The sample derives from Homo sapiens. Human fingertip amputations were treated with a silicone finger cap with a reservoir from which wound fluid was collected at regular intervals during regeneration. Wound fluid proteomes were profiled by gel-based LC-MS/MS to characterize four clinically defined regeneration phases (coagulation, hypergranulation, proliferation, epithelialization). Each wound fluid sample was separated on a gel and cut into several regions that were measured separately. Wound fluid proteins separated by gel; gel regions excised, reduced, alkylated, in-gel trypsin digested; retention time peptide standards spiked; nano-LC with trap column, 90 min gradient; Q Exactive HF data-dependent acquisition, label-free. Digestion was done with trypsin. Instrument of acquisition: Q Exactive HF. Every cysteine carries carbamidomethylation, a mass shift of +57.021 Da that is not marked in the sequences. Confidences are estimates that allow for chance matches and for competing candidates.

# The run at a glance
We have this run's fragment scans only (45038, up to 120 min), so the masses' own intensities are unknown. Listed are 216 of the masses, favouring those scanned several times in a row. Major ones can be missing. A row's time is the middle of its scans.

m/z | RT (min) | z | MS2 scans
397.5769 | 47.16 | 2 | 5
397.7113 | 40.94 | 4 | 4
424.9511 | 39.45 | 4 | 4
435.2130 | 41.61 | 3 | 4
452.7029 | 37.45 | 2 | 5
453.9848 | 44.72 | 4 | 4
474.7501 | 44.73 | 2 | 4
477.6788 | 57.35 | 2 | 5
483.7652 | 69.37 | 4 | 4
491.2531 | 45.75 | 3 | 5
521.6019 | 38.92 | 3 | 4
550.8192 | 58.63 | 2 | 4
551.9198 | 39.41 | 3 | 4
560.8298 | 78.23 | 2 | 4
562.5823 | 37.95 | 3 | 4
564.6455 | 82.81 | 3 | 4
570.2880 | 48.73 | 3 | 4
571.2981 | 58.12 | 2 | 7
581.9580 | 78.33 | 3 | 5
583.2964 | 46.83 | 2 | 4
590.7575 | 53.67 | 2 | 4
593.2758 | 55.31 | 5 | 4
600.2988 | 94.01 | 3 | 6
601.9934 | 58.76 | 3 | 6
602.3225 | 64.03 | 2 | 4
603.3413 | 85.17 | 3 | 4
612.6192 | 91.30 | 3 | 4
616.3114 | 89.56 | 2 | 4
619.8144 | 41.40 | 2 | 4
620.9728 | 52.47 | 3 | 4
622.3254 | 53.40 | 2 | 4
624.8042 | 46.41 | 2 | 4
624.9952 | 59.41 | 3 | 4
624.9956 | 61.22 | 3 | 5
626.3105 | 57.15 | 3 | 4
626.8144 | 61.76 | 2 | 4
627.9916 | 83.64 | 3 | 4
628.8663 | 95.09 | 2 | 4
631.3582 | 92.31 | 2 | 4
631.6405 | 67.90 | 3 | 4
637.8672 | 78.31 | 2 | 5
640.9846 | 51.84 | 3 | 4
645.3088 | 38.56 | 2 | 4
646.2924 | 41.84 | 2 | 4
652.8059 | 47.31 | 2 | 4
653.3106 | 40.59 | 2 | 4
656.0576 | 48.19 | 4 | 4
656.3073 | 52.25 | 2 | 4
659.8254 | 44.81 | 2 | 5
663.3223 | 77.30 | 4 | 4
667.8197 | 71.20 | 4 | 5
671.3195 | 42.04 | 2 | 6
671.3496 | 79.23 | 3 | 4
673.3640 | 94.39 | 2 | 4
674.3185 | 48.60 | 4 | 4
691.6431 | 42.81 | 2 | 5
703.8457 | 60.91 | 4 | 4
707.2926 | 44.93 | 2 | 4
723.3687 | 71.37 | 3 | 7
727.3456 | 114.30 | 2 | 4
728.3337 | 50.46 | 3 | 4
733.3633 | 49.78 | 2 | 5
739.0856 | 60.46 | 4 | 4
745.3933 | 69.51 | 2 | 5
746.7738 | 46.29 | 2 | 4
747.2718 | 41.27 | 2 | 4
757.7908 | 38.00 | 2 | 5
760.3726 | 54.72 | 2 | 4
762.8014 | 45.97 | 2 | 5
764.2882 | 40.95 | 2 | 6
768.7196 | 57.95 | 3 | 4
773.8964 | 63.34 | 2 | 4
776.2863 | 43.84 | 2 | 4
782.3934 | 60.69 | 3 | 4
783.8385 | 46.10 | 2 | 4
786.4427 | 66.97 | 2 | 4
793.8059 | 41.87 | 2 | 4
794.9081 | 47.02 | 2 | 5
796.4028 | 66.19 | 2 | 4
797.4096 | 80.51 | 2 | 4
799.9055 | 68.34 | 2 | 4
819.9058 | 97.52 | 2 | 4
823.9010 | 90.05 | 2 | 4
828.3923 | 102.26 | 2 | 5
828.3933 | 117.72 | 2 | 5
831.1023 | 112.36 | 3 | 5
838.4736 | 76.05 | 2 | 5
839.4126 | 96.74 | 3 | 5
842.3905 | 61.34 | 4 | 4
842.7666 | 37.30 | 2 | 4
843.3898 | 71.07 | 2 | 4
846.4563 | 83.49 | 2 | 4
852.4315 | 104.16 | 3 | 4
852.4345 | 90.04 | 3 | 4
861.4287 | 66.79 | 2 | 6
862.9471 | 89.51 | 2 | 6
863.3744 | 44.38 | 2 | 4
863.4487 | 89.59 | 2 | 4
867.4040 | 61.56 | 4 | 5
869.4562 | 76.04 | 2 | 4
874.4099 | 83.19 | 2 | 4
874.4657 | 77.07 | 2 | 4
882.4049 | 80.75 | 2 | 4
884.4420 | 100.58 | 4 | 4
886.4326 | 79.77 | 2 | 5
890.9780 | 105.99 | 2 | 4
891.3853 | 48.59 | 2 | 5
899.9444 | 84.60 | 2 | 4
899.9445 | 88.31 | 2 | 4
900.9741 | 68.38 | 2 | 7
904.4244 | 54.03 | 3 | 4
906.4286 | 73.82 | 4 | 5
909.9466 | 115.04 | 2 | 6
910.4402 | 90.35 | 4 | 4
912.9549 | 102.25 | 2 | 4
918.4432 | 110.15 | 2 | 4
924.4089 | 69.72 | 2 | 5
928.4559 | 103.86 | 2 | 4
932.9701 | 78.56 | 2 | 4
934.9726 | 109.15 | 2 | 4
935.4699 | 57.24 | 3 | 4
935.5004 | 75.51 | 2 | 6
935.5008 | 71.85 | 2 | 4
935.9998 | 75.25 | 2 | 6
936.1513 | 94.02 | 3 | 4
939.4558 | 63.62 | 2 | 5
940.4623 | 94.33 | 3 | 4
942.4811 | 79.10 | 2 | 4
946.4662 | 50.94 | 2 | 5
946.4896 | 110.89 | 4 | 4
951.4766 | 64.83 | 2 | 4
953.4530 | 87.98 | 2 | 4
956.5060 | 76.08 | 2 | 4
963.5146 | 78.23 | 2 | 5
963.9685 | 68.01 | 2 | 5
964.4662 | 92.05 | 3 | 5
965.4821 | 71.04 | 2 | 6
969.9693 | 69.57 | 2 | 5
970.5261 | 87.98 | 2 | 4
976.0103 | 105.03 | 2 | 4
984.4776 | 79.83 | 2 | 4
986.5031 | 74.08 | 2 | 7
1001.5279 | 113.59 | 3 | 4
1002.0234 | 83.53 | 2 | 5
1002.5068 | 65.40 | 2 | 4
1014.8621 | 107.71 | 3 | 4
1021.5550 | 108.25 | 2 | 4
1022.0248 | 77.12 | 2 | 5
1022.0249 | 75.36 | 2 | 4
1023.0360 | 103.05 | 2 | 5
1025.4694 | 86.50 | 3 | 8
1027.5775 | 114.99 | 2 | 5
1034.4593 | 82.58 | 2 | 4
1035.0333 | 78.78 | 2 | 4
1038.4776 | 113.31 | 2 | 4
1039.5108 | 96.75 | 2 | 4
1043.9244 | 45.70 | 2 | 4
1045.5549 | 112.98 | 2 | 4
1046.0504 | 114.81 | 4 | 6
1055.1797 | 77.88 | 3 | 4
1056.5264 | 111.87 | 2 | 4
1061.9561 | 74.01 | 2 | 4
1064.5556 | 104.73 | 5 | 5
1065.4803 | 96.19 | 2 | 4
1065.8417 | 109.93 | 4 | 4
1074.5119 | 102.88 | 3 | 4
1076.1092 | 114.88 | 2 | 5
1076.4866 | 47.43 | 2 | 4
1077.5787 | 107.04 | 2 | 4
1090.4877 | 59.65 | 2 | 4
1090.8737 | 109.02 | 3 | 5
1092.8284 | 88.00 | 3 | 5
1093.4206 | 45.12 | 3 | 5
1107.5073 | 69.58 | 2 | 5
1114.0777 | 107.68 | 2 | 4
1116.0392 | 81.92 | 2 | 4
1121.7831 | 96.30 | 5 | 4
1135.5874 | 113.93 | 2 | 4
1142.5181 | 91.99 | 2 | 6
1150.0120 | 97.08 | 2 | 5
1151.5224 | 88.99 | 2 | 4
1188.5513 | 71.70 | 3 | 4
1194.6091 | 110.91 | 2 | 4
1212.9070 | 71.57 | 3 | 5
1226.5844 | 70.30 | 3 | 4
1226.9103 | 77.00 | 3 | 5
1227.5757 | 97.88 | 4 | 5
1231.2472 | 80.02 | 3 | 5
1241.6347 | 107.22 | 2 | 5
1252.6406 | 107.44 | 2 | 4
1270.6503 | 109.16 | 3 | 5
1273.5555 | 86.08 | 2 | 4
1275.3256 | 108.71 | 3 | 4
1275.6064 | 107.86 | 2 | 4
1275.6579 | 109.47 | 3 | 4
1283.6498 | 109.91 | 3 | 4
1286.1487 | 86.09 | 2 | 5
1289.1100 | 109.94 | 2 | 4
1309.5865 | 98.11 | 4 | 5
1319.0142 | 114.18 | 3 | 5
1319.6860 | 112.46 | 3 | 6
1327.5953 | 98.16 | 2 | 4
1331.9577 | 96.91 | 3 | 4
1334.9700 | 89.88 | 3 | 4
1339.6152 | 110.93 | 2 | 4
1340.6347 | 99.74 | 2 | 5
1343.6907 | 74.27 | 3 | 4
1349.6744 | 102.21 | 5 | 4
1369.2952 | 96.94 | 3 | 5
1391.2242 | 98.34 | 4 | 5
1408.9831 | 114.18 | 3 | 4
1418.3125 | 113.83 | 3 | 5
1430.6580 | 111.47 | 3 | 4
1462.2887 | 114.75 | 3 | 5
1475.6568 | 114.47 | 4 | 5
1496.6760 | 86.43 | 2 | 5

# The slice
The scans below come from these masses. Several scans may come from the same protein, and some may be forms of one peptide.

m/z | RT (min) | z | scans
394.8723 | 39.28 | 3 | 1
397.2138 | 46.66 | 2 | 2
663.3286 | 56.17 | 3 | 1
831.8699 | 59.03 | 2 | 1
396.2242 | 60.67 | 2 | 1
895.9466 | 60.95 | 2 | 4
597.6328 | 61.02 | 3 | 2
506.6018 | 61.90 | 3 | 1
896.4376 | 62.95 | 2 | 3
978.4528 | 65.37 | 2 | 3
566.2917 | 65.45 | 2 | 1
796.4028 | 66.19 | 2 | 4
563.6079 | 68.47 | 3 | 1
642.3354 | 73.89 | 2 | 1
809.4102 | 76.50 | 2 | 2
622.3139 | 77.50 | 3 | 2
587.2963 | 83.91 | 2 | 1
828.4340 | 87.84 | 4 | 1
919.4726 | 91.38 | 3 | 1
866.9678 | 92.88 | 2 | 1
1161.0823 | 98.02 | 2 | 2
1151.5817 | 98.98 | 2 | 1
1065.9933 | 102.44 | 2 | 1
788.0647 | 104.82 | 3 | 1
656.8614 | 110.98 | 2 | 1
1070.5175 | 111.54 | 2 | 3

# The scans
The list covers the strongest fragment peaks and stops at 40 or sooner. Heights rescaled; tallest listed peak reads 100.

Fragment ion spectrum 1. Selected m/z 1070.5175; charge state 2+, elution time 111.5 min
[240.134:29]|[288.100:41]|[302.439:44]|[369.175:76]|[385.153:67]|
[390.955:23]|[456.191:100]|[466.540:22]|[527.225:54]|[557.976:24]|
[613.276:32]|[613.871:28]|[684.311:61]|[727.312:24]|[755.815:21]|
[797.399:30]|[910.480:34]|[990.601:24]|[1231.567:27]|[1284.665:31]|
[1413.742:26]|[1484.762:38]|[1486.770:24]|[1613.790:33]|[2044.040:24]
Candidate peptides:
* (+42.01)-MNPAAEAEFNILLATDSYK	almost certain, 99%
Source protein: Nicotinamide phosphoribosyltransferase (NAMPT, P43490)
Annotation:
240.134,PAA internal
288.100,b2
369.175,PAAE internal
385.153,b3
456.191,b4
527.225,b5
613.276,y5
684.311,y6
727.312,b7
797.399,y7
910.480,y8
1284.665,y11
1413.742,y12
1484.762,y13
1613.790,y14

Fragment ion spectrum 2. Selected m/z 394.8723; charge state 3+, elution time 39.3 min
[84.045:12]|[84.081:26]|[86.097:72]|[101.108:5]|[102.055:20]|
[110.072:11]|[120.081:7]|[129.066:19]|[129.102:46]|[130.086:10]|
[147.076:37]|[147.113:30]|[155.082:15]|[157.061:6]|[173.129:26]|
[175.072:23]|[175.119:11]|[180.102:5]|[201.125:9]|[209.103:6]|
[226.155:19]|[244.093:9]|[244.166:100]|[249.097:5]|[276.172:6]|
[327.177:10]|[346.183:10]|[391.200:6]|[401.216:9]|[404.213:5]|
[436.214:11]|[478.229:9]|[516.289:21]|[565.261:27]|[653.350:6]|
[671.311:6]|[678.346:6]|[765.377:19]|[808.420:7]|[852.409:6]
Candidate peptides:
* SSSISSFKDPK	almost certain, 99%
Source protein: Plastin-2 (LCP1, P13796)
Annotation:
84.081,immonium K-NH3
86.097,immonium L/I
101.108,immonium K
120.081,immonium F
129.102,y1-H2O
130.086,y1-NH3
147.076,a2
147.113,y1
157.061,b2-H2O
173.129,SI-CO internal
175.072,b2
180.102,y3++
201.125,SI internal
226.155,y2-H2O
244.093,b3-H2O
244.166,y2
276.172,FK internal
391.200,FKD internal
478.229,SFKD internal
808.420,y7

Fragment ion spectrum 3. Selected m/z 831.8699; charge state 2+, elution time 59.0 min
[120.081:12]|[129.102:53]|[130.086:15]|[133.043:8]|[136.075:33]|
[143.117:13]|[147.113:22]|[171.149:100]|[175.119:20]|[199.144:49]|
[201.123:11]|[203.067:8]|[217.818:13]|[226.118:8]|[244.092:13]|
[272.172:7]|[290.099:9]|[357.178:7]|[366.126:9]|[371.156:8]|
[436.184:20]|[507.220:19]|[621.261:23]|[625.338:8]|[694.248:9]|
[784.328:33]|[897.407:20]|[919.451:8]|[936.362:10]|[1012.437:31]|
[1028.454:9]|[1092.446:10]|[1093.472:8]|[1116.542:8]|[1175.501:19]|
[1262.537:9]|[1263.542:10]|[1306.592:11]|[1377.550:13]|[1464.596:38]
Candidate peptides:
* VVSDSYDIYNACEK	almost certain, 99%
Source protein: Nicotinamide phosphoribosyltransferase (NAMPT, P43490)
Annotation:
129.102,y1-H2O
130.086,y1-NH3
133.043,immonium C(cam)
136.075,immonium Y
147.113,y1
171.149,a2
199.144,b2
203.067,SD internal
290.099,SDS internal
366.126,DSY internal
436.184,y3
507.220,y4
621.261,y5
784.328,y6
897.407,y7
1012.437,y8
1175.501,y9
1262.537,y10
1263.542,y10 M+1
1377.550,y11
1464.596,y12

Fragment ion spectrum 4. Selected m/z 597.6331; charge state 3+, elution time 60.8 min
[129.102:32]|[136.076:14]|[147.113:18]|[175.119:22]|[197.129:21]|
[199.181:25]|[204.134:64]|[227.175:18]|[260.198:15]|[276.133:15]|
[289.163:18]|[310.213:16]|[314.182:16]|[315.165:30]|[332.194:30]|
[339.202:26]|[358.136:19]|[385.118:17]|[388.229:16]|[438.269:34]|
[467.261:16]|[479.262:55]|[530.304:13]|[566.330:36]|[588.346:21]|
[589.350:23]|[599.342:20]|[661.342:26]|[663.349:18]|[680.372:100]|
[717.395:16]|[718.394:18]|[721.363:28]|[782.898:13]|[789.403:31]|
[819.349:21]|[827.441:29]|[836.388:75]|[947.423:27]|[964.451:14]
Candidate peptides:
* VPLQQNFQDNQFQGK	almost certain, 98%
Source protein: Neutrophil gelatinase-associated lipocalin (LCN2, P80188)
Annotation:
129.102,y1-H2O
147.113,y1
197.129,b2
204.134,y2
276.133,FQ internal
310.213,b3
314.182,y3-H2O
315.165,y3-NH3
332.194,y3
339.202,PLQ internal
358.136,QDN internal
438.269,b4
467.261,PLQQ internal
479.262,y4
566.330,b5
663.349,b6-NH3
680.372,b6
721.363,y6
827.441,b7
836.388,y7
947.423,y8-NH3
964.451,y8

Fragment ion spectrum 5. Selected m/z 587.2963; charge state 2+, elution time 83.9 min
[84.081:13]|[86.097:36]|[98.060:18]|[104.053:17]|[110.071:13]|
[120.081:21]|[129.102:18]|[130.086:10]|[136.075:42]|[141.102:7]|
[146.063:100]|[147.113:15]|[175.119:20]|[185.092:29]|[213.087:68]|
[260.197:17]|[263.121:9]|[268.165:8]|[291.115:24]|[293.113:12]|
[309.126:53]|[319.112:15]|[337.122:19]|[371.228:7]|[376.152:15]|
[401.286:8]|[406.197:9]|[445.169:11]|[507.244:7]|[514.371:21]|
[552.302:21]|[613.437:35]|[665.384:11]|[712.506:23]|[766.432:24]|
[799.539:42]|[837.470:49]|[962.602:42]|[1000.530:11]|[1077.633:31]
Candidate peptides:
* (+42.01)-MYATIYELK	more likely than not, 80%
Source protein: Neutrophil gelatinase-associated lipocalin (LCN2, P80188), if the peptide is right
Annotation:
84.081,immonium K-NH3
86.097,immonium L/I
104.053,immonium M
129.102,y1-H2O
130.086,y1-NH3
136.075,immonium Y
146.063,a1
147.113,y1
260.197,y2
293.113,YE internal
309.126,a2
319.112,b2-H2O
337.122,b2
371.228,y3-H2O
406.197,IYE internal
507.244,TIYE internal
552.302,y4
665.384,y5
766.432,y6
837.470,y7
1000.530,y8

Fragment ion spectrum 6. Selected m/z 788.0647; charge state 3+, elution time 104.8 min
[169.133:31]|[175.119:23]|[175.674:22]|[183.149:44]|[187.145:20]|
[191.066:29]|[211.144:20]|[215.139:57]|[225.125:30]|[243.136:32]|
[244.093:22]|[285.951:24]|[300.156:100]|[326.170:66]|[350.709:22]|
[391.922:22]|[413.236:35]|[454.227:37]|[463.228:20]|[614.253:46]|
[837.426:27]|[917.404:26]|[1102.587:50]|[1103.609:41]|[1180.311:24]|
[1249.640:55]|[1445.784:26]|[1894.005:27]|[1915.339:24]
Candidate peptides:
* (+42.01)-SLGLPENHIVFPVPIDQCIDG	about even, 40%
Source protein: Neutrophil gelatinase-associated lipocalin (LCN2, P80188), if the peptide is right
Annotation:
183.149,LP-CO internal
191.066,y2
211.144,LP internal
215.139,a2
225.125,b2-H2O
243.136,b2
244.093,EN internal
300.156,b3
326.170,PID internal
413.236,b4
454.227,LPEN internal
917.404,y8
1102.587,b10
1249.640,b11
1445.784,b13

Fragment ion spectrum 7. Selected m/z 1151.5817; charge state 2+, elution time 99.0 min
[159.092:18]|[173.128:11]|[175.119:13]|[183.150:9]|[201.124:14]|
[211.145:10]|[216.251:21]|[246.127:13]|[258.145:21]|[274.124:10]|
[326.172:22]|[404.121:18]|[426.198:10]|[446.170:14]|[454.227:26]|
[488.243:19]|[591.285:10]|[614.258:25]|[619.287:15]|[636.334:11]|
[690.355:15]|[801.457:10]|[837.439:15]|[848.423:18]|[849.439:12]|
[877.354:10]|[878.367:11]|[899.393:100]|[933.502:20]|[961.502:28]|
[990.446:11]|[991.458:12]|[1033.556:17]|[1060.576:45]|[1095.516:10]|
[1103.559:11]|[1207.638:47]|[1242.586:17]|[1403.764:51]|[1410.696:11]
Candidate peptides:
* SLGLPENHIVFPVPIDQCID(-18.01)G	less likely, 30%
* SLGLPENHIVFPVPID(-18.01)QCIDG	less likely, 5%
Source protein: Neutrophil gelatinase-associated lipocalin (LCN2, P80188), if the peptide is right
Annotation under the best match:
173.128,a2
183.150,LP-CO internal
201.124,b2
211.145,LP internal
246.127,CI-CO internal
258.145,b3
274.124,CI internal
326.172,PID internal
404.121,DQC internal
446.170,y4
454.227,LPEN internal
591.285,PENHI internal
614.258,PIDQC internal
690.355,PENHIV internal
848.423,b8
899.393,y8
961.502,b9
1060.576,b10
1095.516,y10
1207.638,b11
1242.586,y11
1403.764,b13

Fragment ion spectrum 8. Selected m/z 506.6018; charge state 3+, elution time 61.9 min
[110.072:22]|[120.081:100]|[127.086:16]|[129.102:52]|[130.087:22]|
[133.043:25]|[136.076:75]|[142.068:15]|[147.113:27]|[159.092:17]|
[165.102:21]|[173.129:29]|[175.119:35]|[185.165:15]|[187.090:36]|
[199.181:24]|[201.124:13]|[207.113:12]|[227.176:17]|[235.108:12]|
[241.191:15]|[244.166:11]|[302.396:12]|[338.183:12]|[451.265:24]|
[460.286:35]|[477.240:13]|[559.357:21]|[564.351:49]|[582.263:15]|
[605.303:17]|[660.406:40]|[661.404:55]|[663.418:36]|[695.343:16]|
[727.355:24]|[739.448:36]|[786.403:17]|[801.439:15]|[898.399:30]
Candidate peptides:
* ASHTANLCVLLYR	almost certain, 99%
Source protein: Complement C1q subcomponent subunit C (C1QC, P02747)
Annotation:
110.072,immonium H
133.043,immonium C(cam)
136.076,immonium Y
175.119,y1
338.183,y2
451.265,y3
564.351,y4
582.263,b6
663.418,y5
695.343,b7

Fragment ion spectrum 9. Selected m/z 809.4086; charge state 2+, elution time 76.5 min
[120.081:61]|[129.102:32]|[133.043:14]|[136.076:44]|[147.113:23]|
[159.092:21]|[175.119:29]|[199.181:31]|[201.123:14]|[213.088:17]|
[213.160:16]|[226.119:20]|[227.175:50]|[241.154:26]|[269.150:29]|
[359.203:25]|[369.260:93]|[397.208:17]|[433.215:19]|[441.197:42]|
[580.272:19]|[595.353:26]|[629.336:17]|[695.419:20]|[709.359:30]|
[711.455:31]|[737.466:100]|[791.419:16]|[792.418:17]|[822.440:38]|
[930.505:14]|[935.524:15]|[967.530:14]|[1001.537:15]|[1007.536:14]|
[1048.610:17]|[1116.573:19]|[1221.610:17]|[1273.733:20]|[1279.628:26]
Candidate peptides:
* (+26.02)-LEQGENVFLQATDK	about even, 40%
Source protein: Complement C1q subcomponent subunit B (C1QB, P02746), if the peptide is right
Annotation:
120.081,immonium F
129.102,y1-H2O
147.113,y1
241.154,a2
269.150,b2
397.208,b3
822.440,y7
1221.610,y11

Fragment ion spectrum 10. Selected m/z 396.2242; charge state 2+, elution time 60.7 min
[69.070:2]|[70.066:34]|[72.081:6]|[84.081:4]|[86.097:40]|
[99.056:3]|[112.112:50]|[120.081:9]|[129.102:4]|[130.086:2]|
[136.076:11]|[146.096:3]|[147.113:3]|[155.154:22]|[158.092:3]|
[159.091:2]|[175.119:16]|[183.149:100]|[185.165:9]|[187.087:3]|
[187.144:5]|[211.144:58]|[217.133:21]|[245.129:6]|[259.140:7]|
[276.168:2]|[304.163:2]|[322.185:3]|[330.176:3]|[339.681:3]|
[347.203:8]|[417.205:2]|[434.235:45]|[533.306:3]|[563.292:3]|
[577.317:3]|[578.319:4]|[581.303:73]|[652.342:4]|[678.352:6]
Candidate peptides:
* (+26.02)-IAFSATR	highly likely, 85%
Source protein: Complement C1q subcomponent subunit B (C1QB, P02746)
Annotation:
86.097,immonium L/I
112.112,a1
120.081,immonium F
158.092,y1-NH3
175.119,y1
183.149,a2
211.144,b2
259.140,y2-NH3
276.168,y2
330.176,y3-NH3
347.203,y3
417.205,y4-NH3
434.235,y4
563.292,y5-H2O
581.303,y5
652.342,y6

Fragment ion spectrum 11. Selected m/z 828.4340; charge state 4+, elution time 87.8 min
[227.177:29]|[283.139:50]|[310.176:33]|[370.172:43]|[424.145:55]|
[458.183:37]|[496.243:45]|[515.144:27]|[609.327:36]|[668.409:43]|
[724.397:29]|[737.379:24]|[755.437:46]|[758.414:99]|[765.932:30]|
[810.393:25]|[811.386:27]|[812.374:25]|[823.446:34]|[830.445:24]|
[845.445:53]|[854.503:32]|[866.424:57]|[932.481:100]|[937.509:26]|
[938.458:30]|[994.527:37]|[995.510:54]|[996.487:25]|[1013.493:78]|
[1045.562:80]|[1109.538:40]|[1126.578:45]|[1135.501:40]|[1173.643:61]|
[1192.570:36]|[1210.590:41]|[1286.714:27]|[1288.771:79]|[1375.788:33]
Candidate peptides:
* IITHPNFN(+0.98)GNTLDNDIMLIKLSSPATLNSR	highly likely, 85%
Source protein: Trypsin (P00761, Sus scrofa), a common contaminant
Annotation:
227.177,b2
758.414,y7
765.932,y14++
823.446,b7
845.445,y8
932.481,y9
938.458,b8
994.527,y18++
995.510,b9
1045.562,y10
1109.538,b10
1173.643,y11
1192.570,b11-H2O
1210.590,b11

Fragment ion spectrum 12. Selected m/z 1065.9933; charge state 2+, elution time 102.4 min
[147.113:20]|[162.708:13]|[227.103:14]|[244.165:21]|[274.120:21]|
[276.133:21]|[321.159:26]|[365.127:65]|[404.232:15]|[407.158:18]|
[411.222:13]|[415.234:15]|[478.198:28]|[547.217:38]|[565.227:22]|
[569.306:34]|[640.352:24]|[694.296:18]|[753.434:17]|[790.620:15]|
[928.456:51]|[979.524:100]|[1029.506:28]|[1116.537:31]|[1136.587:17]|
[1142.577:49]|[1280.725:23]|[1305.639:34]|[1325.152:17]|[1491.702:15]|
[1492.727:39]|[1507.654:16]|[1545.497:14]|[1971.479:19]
Candidate peptides:
* FGCFQWYYPELAFQFK	almost certain, 99%
Source protein: Protein XRP2 (RP2, O75695)
Annotation:
147.113,y1
365.127,b3
411.222,PELA internal
569.306,y4
640.352,y5
753.434,y6
979.524,y8
1142.577,y9
1305.639,y10
1491.702,y11

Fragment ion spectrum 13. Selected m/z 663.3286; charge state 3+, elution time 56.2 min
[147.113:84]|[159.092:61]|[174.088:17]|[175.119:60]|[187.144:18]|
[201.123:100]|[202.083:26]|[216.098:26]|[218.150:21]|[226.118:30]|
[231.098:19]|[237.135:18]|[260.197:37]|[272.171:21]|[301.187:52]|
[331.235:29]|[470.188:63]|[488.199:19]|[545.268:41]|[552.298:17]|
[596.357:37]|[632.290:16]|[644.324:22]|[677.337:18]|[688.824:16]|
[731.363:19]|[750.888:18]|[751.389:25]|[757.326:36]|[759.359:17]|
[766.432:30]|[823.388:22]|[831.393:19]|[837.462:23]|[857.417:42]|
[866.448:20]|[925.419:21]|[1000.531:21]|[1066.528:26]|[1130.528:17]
Candidate peptides:
* EDKDPQKM(+15.99)YATIYELK	highly likely, 90%
Source protein: Neutrophil gelatinase-associated lipocalin (LCN2, P80188)
Annotation:
147.113,y1
260.197,y2
470.188,b4-H2O
488.199,b4
552.298,y4
750.888,y12++
751.389,y12++ M+1
766.432,y6
823.388,b7-H2O
837.462,y7
1000.531,y8
1130.528,y9-NH3

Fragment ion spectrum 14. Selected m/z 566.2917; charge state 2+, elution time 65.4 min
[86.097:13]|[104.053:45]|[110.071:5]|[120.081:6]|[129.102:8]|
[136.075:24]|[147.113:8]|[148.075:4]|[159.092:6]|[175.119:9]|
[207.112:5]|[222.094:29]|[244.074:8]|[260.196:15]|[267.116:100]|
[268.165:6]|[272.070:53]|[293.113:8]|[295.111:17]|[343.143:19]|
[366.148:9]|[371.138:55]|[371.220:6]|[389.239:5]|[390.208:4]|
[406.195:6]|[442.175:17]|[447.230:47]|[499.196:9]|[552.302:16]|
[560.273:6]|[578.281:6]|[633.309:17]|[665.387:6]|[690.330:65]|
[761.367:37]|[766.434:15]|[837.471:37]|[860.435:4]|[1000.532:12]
Compared with scan 13, this peptide measures about 856.40 Da lighter. Recurring here: scan 13's y1, y2, y4, y6, y7 and y8.
Candidate peptides:
* MYATIYELK	almost certain, 99%
Source protein: Neutrophil gelatinase-associated lipocalin (LCN2, P80188)
Annotation:
86.097,immonium L/I
104.053,immonium M
129.102,y1-H2O
136.075,immonium Y
147.113,y1
260.196,y2
267.116,a2
293.113,YE internal
295.111,b2
366.148,b3
389.239,y3
406.195,IYE internal
552.302,y4
665.387,y5
766.434,y6
837.471,y7
1000.532,y8

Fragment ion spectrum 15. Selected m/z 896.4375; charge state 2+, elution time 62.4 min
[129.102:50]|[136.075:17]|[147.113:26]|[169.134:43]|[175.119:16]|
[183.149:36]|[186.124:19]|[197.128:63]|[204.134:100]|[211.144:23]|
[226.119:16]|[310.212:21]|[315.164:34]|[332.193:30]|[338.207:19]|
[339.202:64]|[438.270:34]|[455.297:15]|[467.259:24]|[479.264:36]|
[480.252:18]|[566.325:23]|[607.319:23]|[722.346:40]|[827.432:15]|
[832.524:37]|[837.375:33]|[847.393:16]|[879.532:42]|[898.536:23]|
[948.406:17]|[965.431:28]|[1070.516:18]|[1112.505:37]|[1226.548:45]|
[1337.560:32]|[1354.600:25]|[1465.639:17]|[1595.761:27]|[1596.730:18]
Against scan 4, this peptide measures about 0.98 Da heavier. The peaks in common include that scan's b3, b4, b5, b7, y1, y2, y3 and y4. Moved by the same mass: that scan's y6 to 722.346, y7 to 837.375, y8 to 965.431.
Candidate peptides:
* VPLQQNFQDN(+0.98)QFQGK	highly likely, 95%
Source protein: Neutrophil gelatinase-associated lipocalin (LCN2, P80188)
Annotation:
129.102,y1-H2O
147.113,y1
169.134,a2
183.149,PL-CO internal
186.124,y2-H2O
197.128,b2
204.134,y2
211.144,PL internal
310.212,b3
315.164,y3-NH3
332.193,y3
339.202,PLQ internal
438.270,b4
467.259,PLQQ internal
479.264,y4
566.325,b5
607.319,y5
722.346,y6
827.432,b7
837.375,y7
948.406,y8-NH3
965.431,y8
1070.516,b9
1112.505,y9
1226.548,y10
1337.560,y11-NH3
1354.600,y11
1465.639,y12-NH3
1595.761,y13

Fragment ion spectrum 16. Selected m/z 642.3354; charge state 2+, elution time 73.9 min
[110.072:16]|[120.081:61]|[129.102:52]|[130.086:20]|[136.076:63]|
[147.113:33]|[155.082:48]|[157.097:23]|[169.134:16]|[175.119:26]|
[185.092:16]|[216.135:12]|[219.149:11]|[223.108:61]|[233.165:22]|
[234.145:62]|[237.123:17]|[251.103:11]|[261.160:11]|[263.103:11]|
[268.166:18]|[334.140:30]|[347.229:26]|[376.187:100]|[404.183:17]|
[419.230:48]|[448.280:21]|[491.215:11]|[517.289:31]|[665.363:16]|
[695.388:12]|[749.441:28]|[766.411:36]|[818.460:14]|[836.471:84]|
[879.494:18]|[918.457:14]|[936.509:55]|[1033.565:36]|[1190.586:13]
Candidate peptides:
* SYPGLTS(+27.99)YLVR	highly likely, 85%
Source protein: Neutrophil gelatinase-associated lipocalin (LCN2, P80188)
Annotation:
136.076,immonium Y
175.119,y1
223.108,a2
251.103,b2
268.166,PGL internal
517.289,y9++
665.363,y5
766.411,y6
879.494,y7
936.509,y8
1033.565,y9

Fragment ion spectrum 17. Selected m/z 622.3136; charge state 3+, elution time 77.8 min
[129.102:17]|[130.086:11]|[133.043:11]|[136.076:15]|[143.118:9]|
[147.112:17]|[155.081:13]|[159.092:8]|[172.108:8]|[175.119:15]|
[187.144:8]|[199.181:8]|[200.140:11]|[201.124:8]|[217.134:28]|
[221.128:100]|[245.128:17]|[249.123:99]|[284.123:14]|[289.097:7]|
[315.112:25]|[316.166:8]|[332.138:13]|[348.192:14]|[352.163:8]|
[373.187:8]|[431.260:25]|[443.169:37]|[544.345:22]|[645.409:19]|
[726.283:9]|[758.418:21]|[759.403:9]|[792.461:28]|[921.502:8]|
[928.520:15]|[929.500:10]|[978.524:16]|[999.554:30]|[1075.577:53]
Candidate peptides:
* TFVPGCQPGEFTLGNIK	almost certain, 99%
Source protein: Neutrophil gelatinase-associated lipocalin (LCN2, P80188)
Annotation:
129.102,y1-H2O
130.086,y1-NH3
133.043,immonium C(cam)
147.112,y1
155.081,PG internal
221.128,a2
249.123,b2
284.123,PGE internal
289.097,CQ internal
315.112,PGC internal
348.192,b3
431.260,y4
443.169,PGCQ internal
544.345,y5
792.461,y7
921.502,y8
978.524,y9
1075.577,y10

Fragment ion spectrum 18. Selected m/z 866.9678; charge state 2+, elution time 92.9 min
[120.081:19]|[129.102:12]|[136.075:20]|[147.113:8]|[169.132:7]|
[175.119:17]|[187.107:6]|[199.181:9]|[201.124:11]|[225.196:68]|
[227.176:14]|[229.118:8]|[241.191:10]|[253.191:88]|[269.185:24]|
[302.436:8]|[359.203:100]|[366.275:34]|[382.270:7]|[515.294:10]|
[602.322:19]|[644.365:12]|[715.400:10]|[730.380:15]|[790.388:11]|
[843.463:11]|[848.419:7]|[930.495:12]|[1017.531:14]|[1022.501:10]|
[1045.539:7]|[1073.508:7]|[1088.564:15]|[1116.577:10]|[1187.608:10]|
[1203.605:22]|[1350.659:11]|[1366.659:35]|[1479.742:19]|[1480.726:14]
Candidate peptides:
* RLIYAAS(+27.99)SLQSGVPSR	about even, 40%
* (+27.99)-RLIYAASSLQSGVPSR	less likely, 25%
Source protein: Immunoglobulin kappa variable 1-17 (IGKV1-17, P01599), if the peptide is right
Annotation under the best match:
136.075,immonium Y
175.119,y1
359.203,y3
515.294,y5
602.322,y6
730.380,y7
843.463,y8
930.495,y9
1045.539,y10
1116.577,y11
1187.608,y12
1350.659,y13

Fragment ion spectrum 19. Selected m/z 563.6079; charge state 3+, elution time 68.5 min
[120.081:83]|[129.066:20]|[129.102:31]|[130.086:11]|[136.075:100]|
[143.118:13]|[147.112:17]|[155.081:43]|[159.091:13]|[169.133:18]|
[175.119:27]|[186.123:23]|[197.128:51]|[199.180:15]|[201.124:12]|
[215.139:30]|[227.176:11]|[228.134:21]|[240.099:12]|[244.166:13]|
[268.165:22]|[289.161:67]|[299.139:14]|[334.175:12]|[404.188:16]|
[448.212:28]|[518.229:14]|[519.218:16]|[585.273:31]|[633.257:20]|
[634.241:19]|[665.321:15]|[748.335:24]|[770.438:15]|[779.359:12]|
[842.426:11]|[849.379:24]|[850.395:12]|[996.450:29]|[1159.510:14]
Candidate peptides:
* VPGLYYFTYHAS(+27.99)SR	about even, 45%
* VPGLYYFTYHASS(+27.99)R	about even, 45%
Source protein: Complement C1q subcomponent subunit B (C1QB, P02746)
Annotation under the best match:
120.081,immonium F
136.075,immonium Y
155.081,PG internal
169.133,a2
175.119,y1
197.128,b2
268.165,PGL internal
334.175,GLY internal
448.212,y4
585.273,y5
748.335,y6
849.379,y7
996.450,y8
1159.510,y9

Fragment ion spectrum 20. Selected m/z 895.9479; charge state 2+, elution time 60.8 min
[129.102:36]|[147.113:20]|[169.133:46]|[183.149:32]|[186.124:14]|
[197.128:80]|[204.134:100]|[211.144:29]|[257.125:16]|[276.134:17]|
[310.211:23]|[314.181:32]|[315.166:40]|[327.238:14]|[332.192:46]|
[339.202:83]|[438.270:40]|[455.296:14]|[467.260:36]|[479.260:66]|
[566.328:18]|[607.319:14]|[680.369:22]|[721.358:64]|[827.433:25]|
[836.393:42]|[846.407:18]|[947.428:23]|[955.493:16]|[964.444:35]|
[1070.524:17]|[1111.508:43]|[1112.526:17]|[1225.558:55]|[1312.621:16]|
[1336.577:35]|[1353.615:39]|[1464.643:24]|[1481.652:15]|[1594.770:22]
Same neutral mass as scan 4, in a different charge state and at about the same time. The peaks in common include that scan's b7, y1, y2, y3, y4, y6, y7 and y8.
Candidate peptides:
* VPLQQNFQDNQFQGK	almost certain, 99%
Source protein: Neutrophil gelatinase-associated lipocalin (LCN2, P80188)
Annotation:
129.102,y1-H2O
147.113,y1
169.133,a2
183.149,PL-CO internal
186.124,y2-H2O
197.128,b2
204.134,y2
211.144,PL internal
257.125,QQ internal
276.134,FQ internal
310.211,b3
314.181,y3-H2O
315.166,y3-NH3
332.192,y3
339.202,PLQ internal
438.270,b4
467.260,PLQQ internal
479.260,y4
566.328,b5
607.319,y5
680.369,b6
721.358,y6
827.433,b7
836.393,y7
846.407,y14++
947.428,y8-NH3
955.493,b8
964.444,y8
1070.524,b9
1111.508,y9
1225.558,y10
1312.621,b11
1336.577,y11-NH3
1353.615,y11
1464.643,y12-NH3
1594.770,y13

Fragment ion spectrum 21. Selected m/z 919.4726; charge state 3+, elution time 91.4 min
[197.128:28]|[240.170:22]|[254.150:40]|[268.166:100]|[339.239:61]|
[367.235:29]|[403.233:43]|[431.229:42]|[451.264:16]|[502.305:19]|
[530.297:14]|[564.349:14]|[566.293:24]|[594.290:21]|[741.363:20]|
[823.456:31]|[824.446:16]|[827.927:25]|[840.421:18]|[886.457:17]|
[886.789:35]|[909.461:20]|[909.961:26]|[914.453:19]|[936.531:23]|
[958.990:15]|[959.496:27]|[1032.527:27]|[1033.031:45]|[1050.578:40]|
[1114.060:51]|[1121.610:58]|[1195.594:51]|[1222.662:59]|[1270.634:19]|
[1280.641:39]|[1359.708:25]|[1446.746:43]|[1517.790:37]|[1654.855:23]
Candidate peptides:
* VPGLYYFVYHASHTANLCVLLYR	almost certain, 99%
Source protein: Complement C1q subcomponent subunit C (C1QC, P02747)
Annotation:
197.128,b2
254.150,b3
268.166,PGL internal
339.239,a4
367.235,b4
431.229,PGLY internal
451.264,y3
502.305,a5
530.297,b5
564.349,y4
594.290,PGLYY internal
741.363,PGLYYF internal
823.456,y6
827.927,y14++
840.421,b7
909.461,y15++
909.961,y15++ M+1
936.531,y7
958.990,y16++
959.496,y16++ M+1
1032.527,y17++
1033.031,y17++ M+1
1050.578,y8
1114.060,y18++
1121.610,y9
1195.594,y19++
1222.662,y10
1280.641,y21++
1359.708,y11
1446.746,y12
1517.790,y13
1654.855,y14

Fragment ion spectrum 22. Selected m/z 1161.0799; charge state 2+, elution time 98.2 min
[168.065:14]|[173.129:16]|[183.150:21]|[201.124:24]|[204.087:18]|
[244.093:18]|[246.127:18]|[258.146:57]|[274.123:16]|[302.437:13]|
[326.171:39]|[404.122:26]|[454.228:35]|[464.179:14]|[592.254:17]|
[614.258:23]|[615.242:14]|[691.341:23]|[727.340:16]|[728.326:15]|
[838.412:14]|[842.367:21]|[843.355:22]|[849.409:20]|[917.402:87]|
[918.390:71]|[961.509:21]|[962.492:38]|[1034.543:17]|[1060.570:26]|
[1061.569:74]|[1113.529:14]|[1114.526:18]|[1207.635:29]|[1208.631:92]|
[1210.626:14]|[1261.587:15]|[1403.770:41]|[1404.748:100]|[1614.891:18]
Candidate peptides:
* SLGLPEN(+0.98)HIVFPVPIDQCIDG	highly likely, 85%
Source protein: Neutrophil gelatinase-associated lipocalin (LCN2, P80188)
Annotation:
173.129,a2
201.124,b2
244.093,DQ internal
246.127,CI-CO internal
258.146,b3
274.123,CI internal
326.171,PID internal
404.122,DQC internal
454.228,PIDQ internal
464.179,y4
614.258,PIDQC internal
691.341,PEN(+0.98)HIV internal
727.340,PIDQCI internal
849.409,b8
917.402,y8
962.492,b9
1061.569,b10
1113.529,y10
1114.526,y10 M+1
1208.631,b11
1404.748,b13
1614.891,b15

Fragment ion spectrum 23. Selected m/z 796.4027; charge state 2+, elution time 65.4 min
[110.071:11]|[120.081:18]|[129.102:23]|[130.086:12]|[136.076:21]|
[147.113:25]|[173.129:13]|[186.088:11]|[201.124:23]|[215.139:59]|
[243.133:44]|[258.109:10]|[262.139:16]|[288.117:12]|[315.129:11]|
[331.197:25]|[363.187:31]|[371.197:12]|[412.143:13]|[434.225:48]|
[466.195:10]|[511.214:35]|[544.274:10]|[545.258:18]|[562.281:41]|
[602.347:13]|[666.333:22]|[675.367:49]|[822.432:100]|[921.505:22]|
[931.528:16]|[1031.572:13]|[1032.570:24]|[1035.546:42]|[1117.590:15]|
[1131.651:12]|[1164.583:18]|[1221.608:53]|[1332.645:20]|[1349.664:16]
Candidate peptides:
* LEQGENVFLQATDK	almost certain, 99%
Source protein: Complement C1q subcomponent subunit B (C1QB, P02746)
Annotation:
120.081,immonium F
129.102,y1-H2O
130.086,y1-NH3
147.113,y1
186.088,QG internal
215.139,a2
243.133,b2
258.109,EQ internal
262.139,y2
288.117,ATD internal
315.129,EQG internal
363.187,y3
371.197,b3
434.225,y4
544.274,y5-H2O
545.258,y5-NH3
562.281,y5
666.333,y12-H2O++
675.367,y6
822.432,y7
921.505,y8
1035.546,y9
1164.583,y10
1221.608,y11
1332.645,y12-NH3
1349.664,y12

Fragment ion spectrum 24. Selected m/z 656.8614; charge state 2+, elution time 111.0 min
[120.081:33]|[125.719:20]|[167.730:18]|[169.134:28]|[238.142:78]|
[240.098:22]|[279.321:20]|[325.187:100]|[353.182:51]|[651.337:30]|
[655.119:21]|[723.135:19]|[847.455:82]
Candidate peptides:
* (-17.03)-QQILQEMRKR	highly likely, 90%
Source protein: LIM domain only protein 7 (LMO7, Q8WWI1)
Annotation:
240.098,b2
325.187,a3
353.182,b3
847.455,y6

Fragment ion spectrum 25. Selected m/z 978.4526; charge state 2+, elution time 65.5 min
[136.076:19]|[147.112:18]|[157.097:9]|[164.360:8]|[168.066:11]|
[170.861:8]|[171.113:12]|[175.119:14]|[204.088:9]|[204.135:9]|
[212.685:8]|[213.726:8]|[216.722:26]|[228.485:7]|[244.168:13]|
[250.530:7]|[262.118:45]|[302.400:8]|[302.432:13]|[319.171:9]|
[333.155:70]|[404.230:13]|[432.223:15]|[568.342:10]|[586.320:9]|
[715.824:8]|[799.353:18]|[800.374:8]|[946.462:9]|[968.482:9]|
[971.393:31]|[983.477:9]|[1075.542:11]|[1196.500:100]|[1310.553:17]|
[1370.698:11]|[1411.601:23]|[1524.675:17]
Candidate peptides:
* FNAVLTNPQGDYDTS(+27.99)TGK	less likely, 35%
* FNAVLTNPQGDYDTST(+27.99)GK	less likely, 25%
* FNAVLTNPQGDYDT(+27.99)STGK	less likely, 25%
Source protein: Complement C1q subcomponent subunit C (C1QC, P02747)
Annotation under the best match:
136.076,immonium Y
147.112,y1
171.113,AV internal
204.135,y2
262.118,b2
333.155,b3
404.230,a4
432.223,b4
799.353,y7
968.482,b9-NH3
971.393,y9
1196.500,y11
1310.553,y12
1411.601,y13
1524.675,y14

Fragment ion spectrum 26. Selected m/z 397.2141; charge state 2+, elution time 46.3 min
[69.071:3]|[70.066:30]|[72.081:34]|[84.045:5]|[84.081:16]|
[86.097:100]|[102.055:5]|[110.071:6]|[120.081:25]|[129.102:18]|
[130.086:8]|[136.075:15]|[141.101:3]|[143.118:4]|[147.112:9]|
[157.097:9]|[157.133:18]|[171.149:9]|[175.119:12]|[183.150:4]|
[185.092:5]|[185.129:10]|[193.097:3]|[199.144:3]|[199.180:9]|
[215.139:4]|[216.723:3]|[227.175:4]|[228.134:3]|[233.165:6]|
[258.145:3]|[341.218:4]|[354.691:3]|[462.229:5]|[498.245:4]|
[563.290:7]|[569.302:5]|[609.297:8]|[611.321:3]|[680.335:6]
Candidate peptides:
* IAFS(+27.99)ATR	about even, 40%
* IAFSAT(+27.99)R	less likely, 25%
Source protein: Complement C1q subcomponent subunit B (C1QB, P02746), if the peptide is right
Annotation under the best match:
86.097,immonium L/I
120.081,immonium F
157.133,a2
175.119,y1
185.129,b2
462.229,y4
609.297,y5
680.335,y6

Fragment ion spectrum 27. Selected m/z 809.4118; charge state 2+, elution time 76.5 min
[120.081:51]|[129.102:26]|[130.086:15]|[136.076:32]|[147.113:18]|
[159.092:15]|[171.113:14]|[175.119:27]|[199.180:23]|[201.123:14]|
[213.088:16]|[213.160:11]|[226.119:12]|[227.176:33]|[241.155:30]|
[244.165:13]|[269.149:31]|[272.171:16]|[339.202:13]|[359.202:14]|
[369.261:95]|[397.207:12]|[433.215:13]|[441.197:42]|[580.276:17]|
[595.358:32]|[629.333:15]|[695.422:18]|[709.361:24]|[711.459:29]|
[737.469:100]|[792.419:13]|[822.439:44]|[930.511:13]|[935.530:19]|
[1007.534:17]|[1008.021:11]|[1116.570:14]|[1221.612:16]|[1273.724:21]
Candidate peptides:
* (+26.02)-LEQGENVFLQATDK	about even, 40%
Source protein: Complement C1q subcomponent subunit B (C1QB, P02746), if the peptide is right
Annotation:
120.081,immonium F
129.102,y1-H2O
130.086,y1-NH3
147.113,y1
241.155,a2
269.149,b2
397.207,b3
822.439,y7
1221.612,y11

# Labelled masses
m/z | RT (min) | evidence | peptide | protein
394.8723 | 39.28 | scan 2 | SSSISSFKDPK | LCP1
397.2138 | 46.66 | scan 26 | IAFS(+27.99)ATR (only a guess) | C1QB, if the peptide is right
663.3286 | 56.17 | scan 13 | EDKDPQKM(+15.99)YATIYELK | LCN2
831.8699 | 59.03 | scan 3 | VVSDSYDIYNACEK | NAMPT
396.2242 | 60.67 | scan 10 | (+26.02)-IAFSATR | C1QB
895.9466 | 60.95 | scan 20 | VPLQQNFQDNQFQGK | LCN2
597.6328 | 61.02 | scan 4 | VPLQQNFQDNQFQGK | LCN2
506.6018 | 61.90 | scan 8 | ASHTANLCVLLYR | C1QC
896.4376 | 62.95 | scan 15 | VPLQQNFQDN(+0.98)QFQGK | LCN2
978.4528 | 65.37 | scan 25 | FNAVLTNPQGDYDTS(+27.99)TGK (site uncertain) | C1QC
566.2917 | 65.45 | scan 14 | MYATIYELK | LCN2
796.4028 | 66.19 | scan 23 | LEQGENVFLQATDK | C1QB
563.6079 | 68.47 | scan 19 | VPGLYYFTYHAS(+27.99)SR (site uncertain) | C1QB
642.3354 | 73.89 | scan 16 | SYPGLTS(+27.99)YLVR | LCN2
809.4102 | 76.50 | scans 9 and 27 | (+26.02)-LEQGENVFLQATDK (only a guess) | C1QB, if the peptide is right
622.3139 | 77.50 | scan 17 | TFVPGCQPGEFTLGNIK | LCN2
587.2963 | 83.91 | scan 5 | (+42.01)-MYATIYELK (uncertain) | LCN2, if the peptide is right
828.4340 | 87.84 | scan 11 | IITHPNFN(+0.98)GNTLDNDIMLIKLSSPATLNSR | Trypsin (P00761) of Sus scrofa, a contaminant
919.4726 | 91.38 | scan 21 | VPGLYYFVYHASHTANLCVLLYR | C1QC
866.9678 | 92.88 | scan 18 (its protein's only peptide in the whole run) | RLIYAAS(+27.99)SLQSGVPSR (only a guess) | IGKV1-17, if the peptide is right (rests on one peptide)
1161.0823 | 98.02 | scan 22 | SLGLPEN(+0.98)HIVFPVPIDQCIDG | LCN2
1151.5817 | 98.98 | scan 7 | SLGLPENHIVFPVPIDQCID(-18.01)G (only a guess) | LCN2, if the peptide is right
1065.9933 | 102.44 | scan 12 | FGCFQWYYPELAFQFK | RP2
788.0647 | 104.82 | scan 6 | (+42.01)-SLGLPENHIVFPVPIDQCIDG (only a guess) | LCN2, if the peptide is right
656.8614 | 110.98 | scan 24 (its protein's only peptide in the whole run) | (-17.03)-QQILQEMRKR | LMO7 (rests on one peptide)
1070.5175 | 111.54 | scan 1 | (+42.01)-MNPAAEAEFNILLATDSYK | NAMPT

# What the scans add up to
- Scans 1 and 3: 2 peptides of Nicotinamide phosphoribosyltransferase (NAMPT, P43490). These scans cover residues 1-19 and 276-289 of its 491 residues.
- Scans 4, 13, 14, 15, 16, 17, 20 and 22: 6 peptides of Neutrophil gelatinase-associated lipocalin (LCN2, P80188). These scans cover residues 36-50, 64-79, 102-129 and 178-198 of its 198 residues. Scans 5, 6 and 7 may belong here too.
- Scans 8, 21 and 25: 3 peptides of Complement C1q subcomponent subunit C (C1QC, P02747). These scans cover residues 140-157 and 162-184 of its 245 residues.
- Scans 10, 19 and 23: 3 peptides of Complement C1q subcomponent subunit B (C1QB, P02746). These scans cover residues 122-128, 164-177 and 216-229 of its 253 residues. Scans 9, 26 and 27 may belong here too.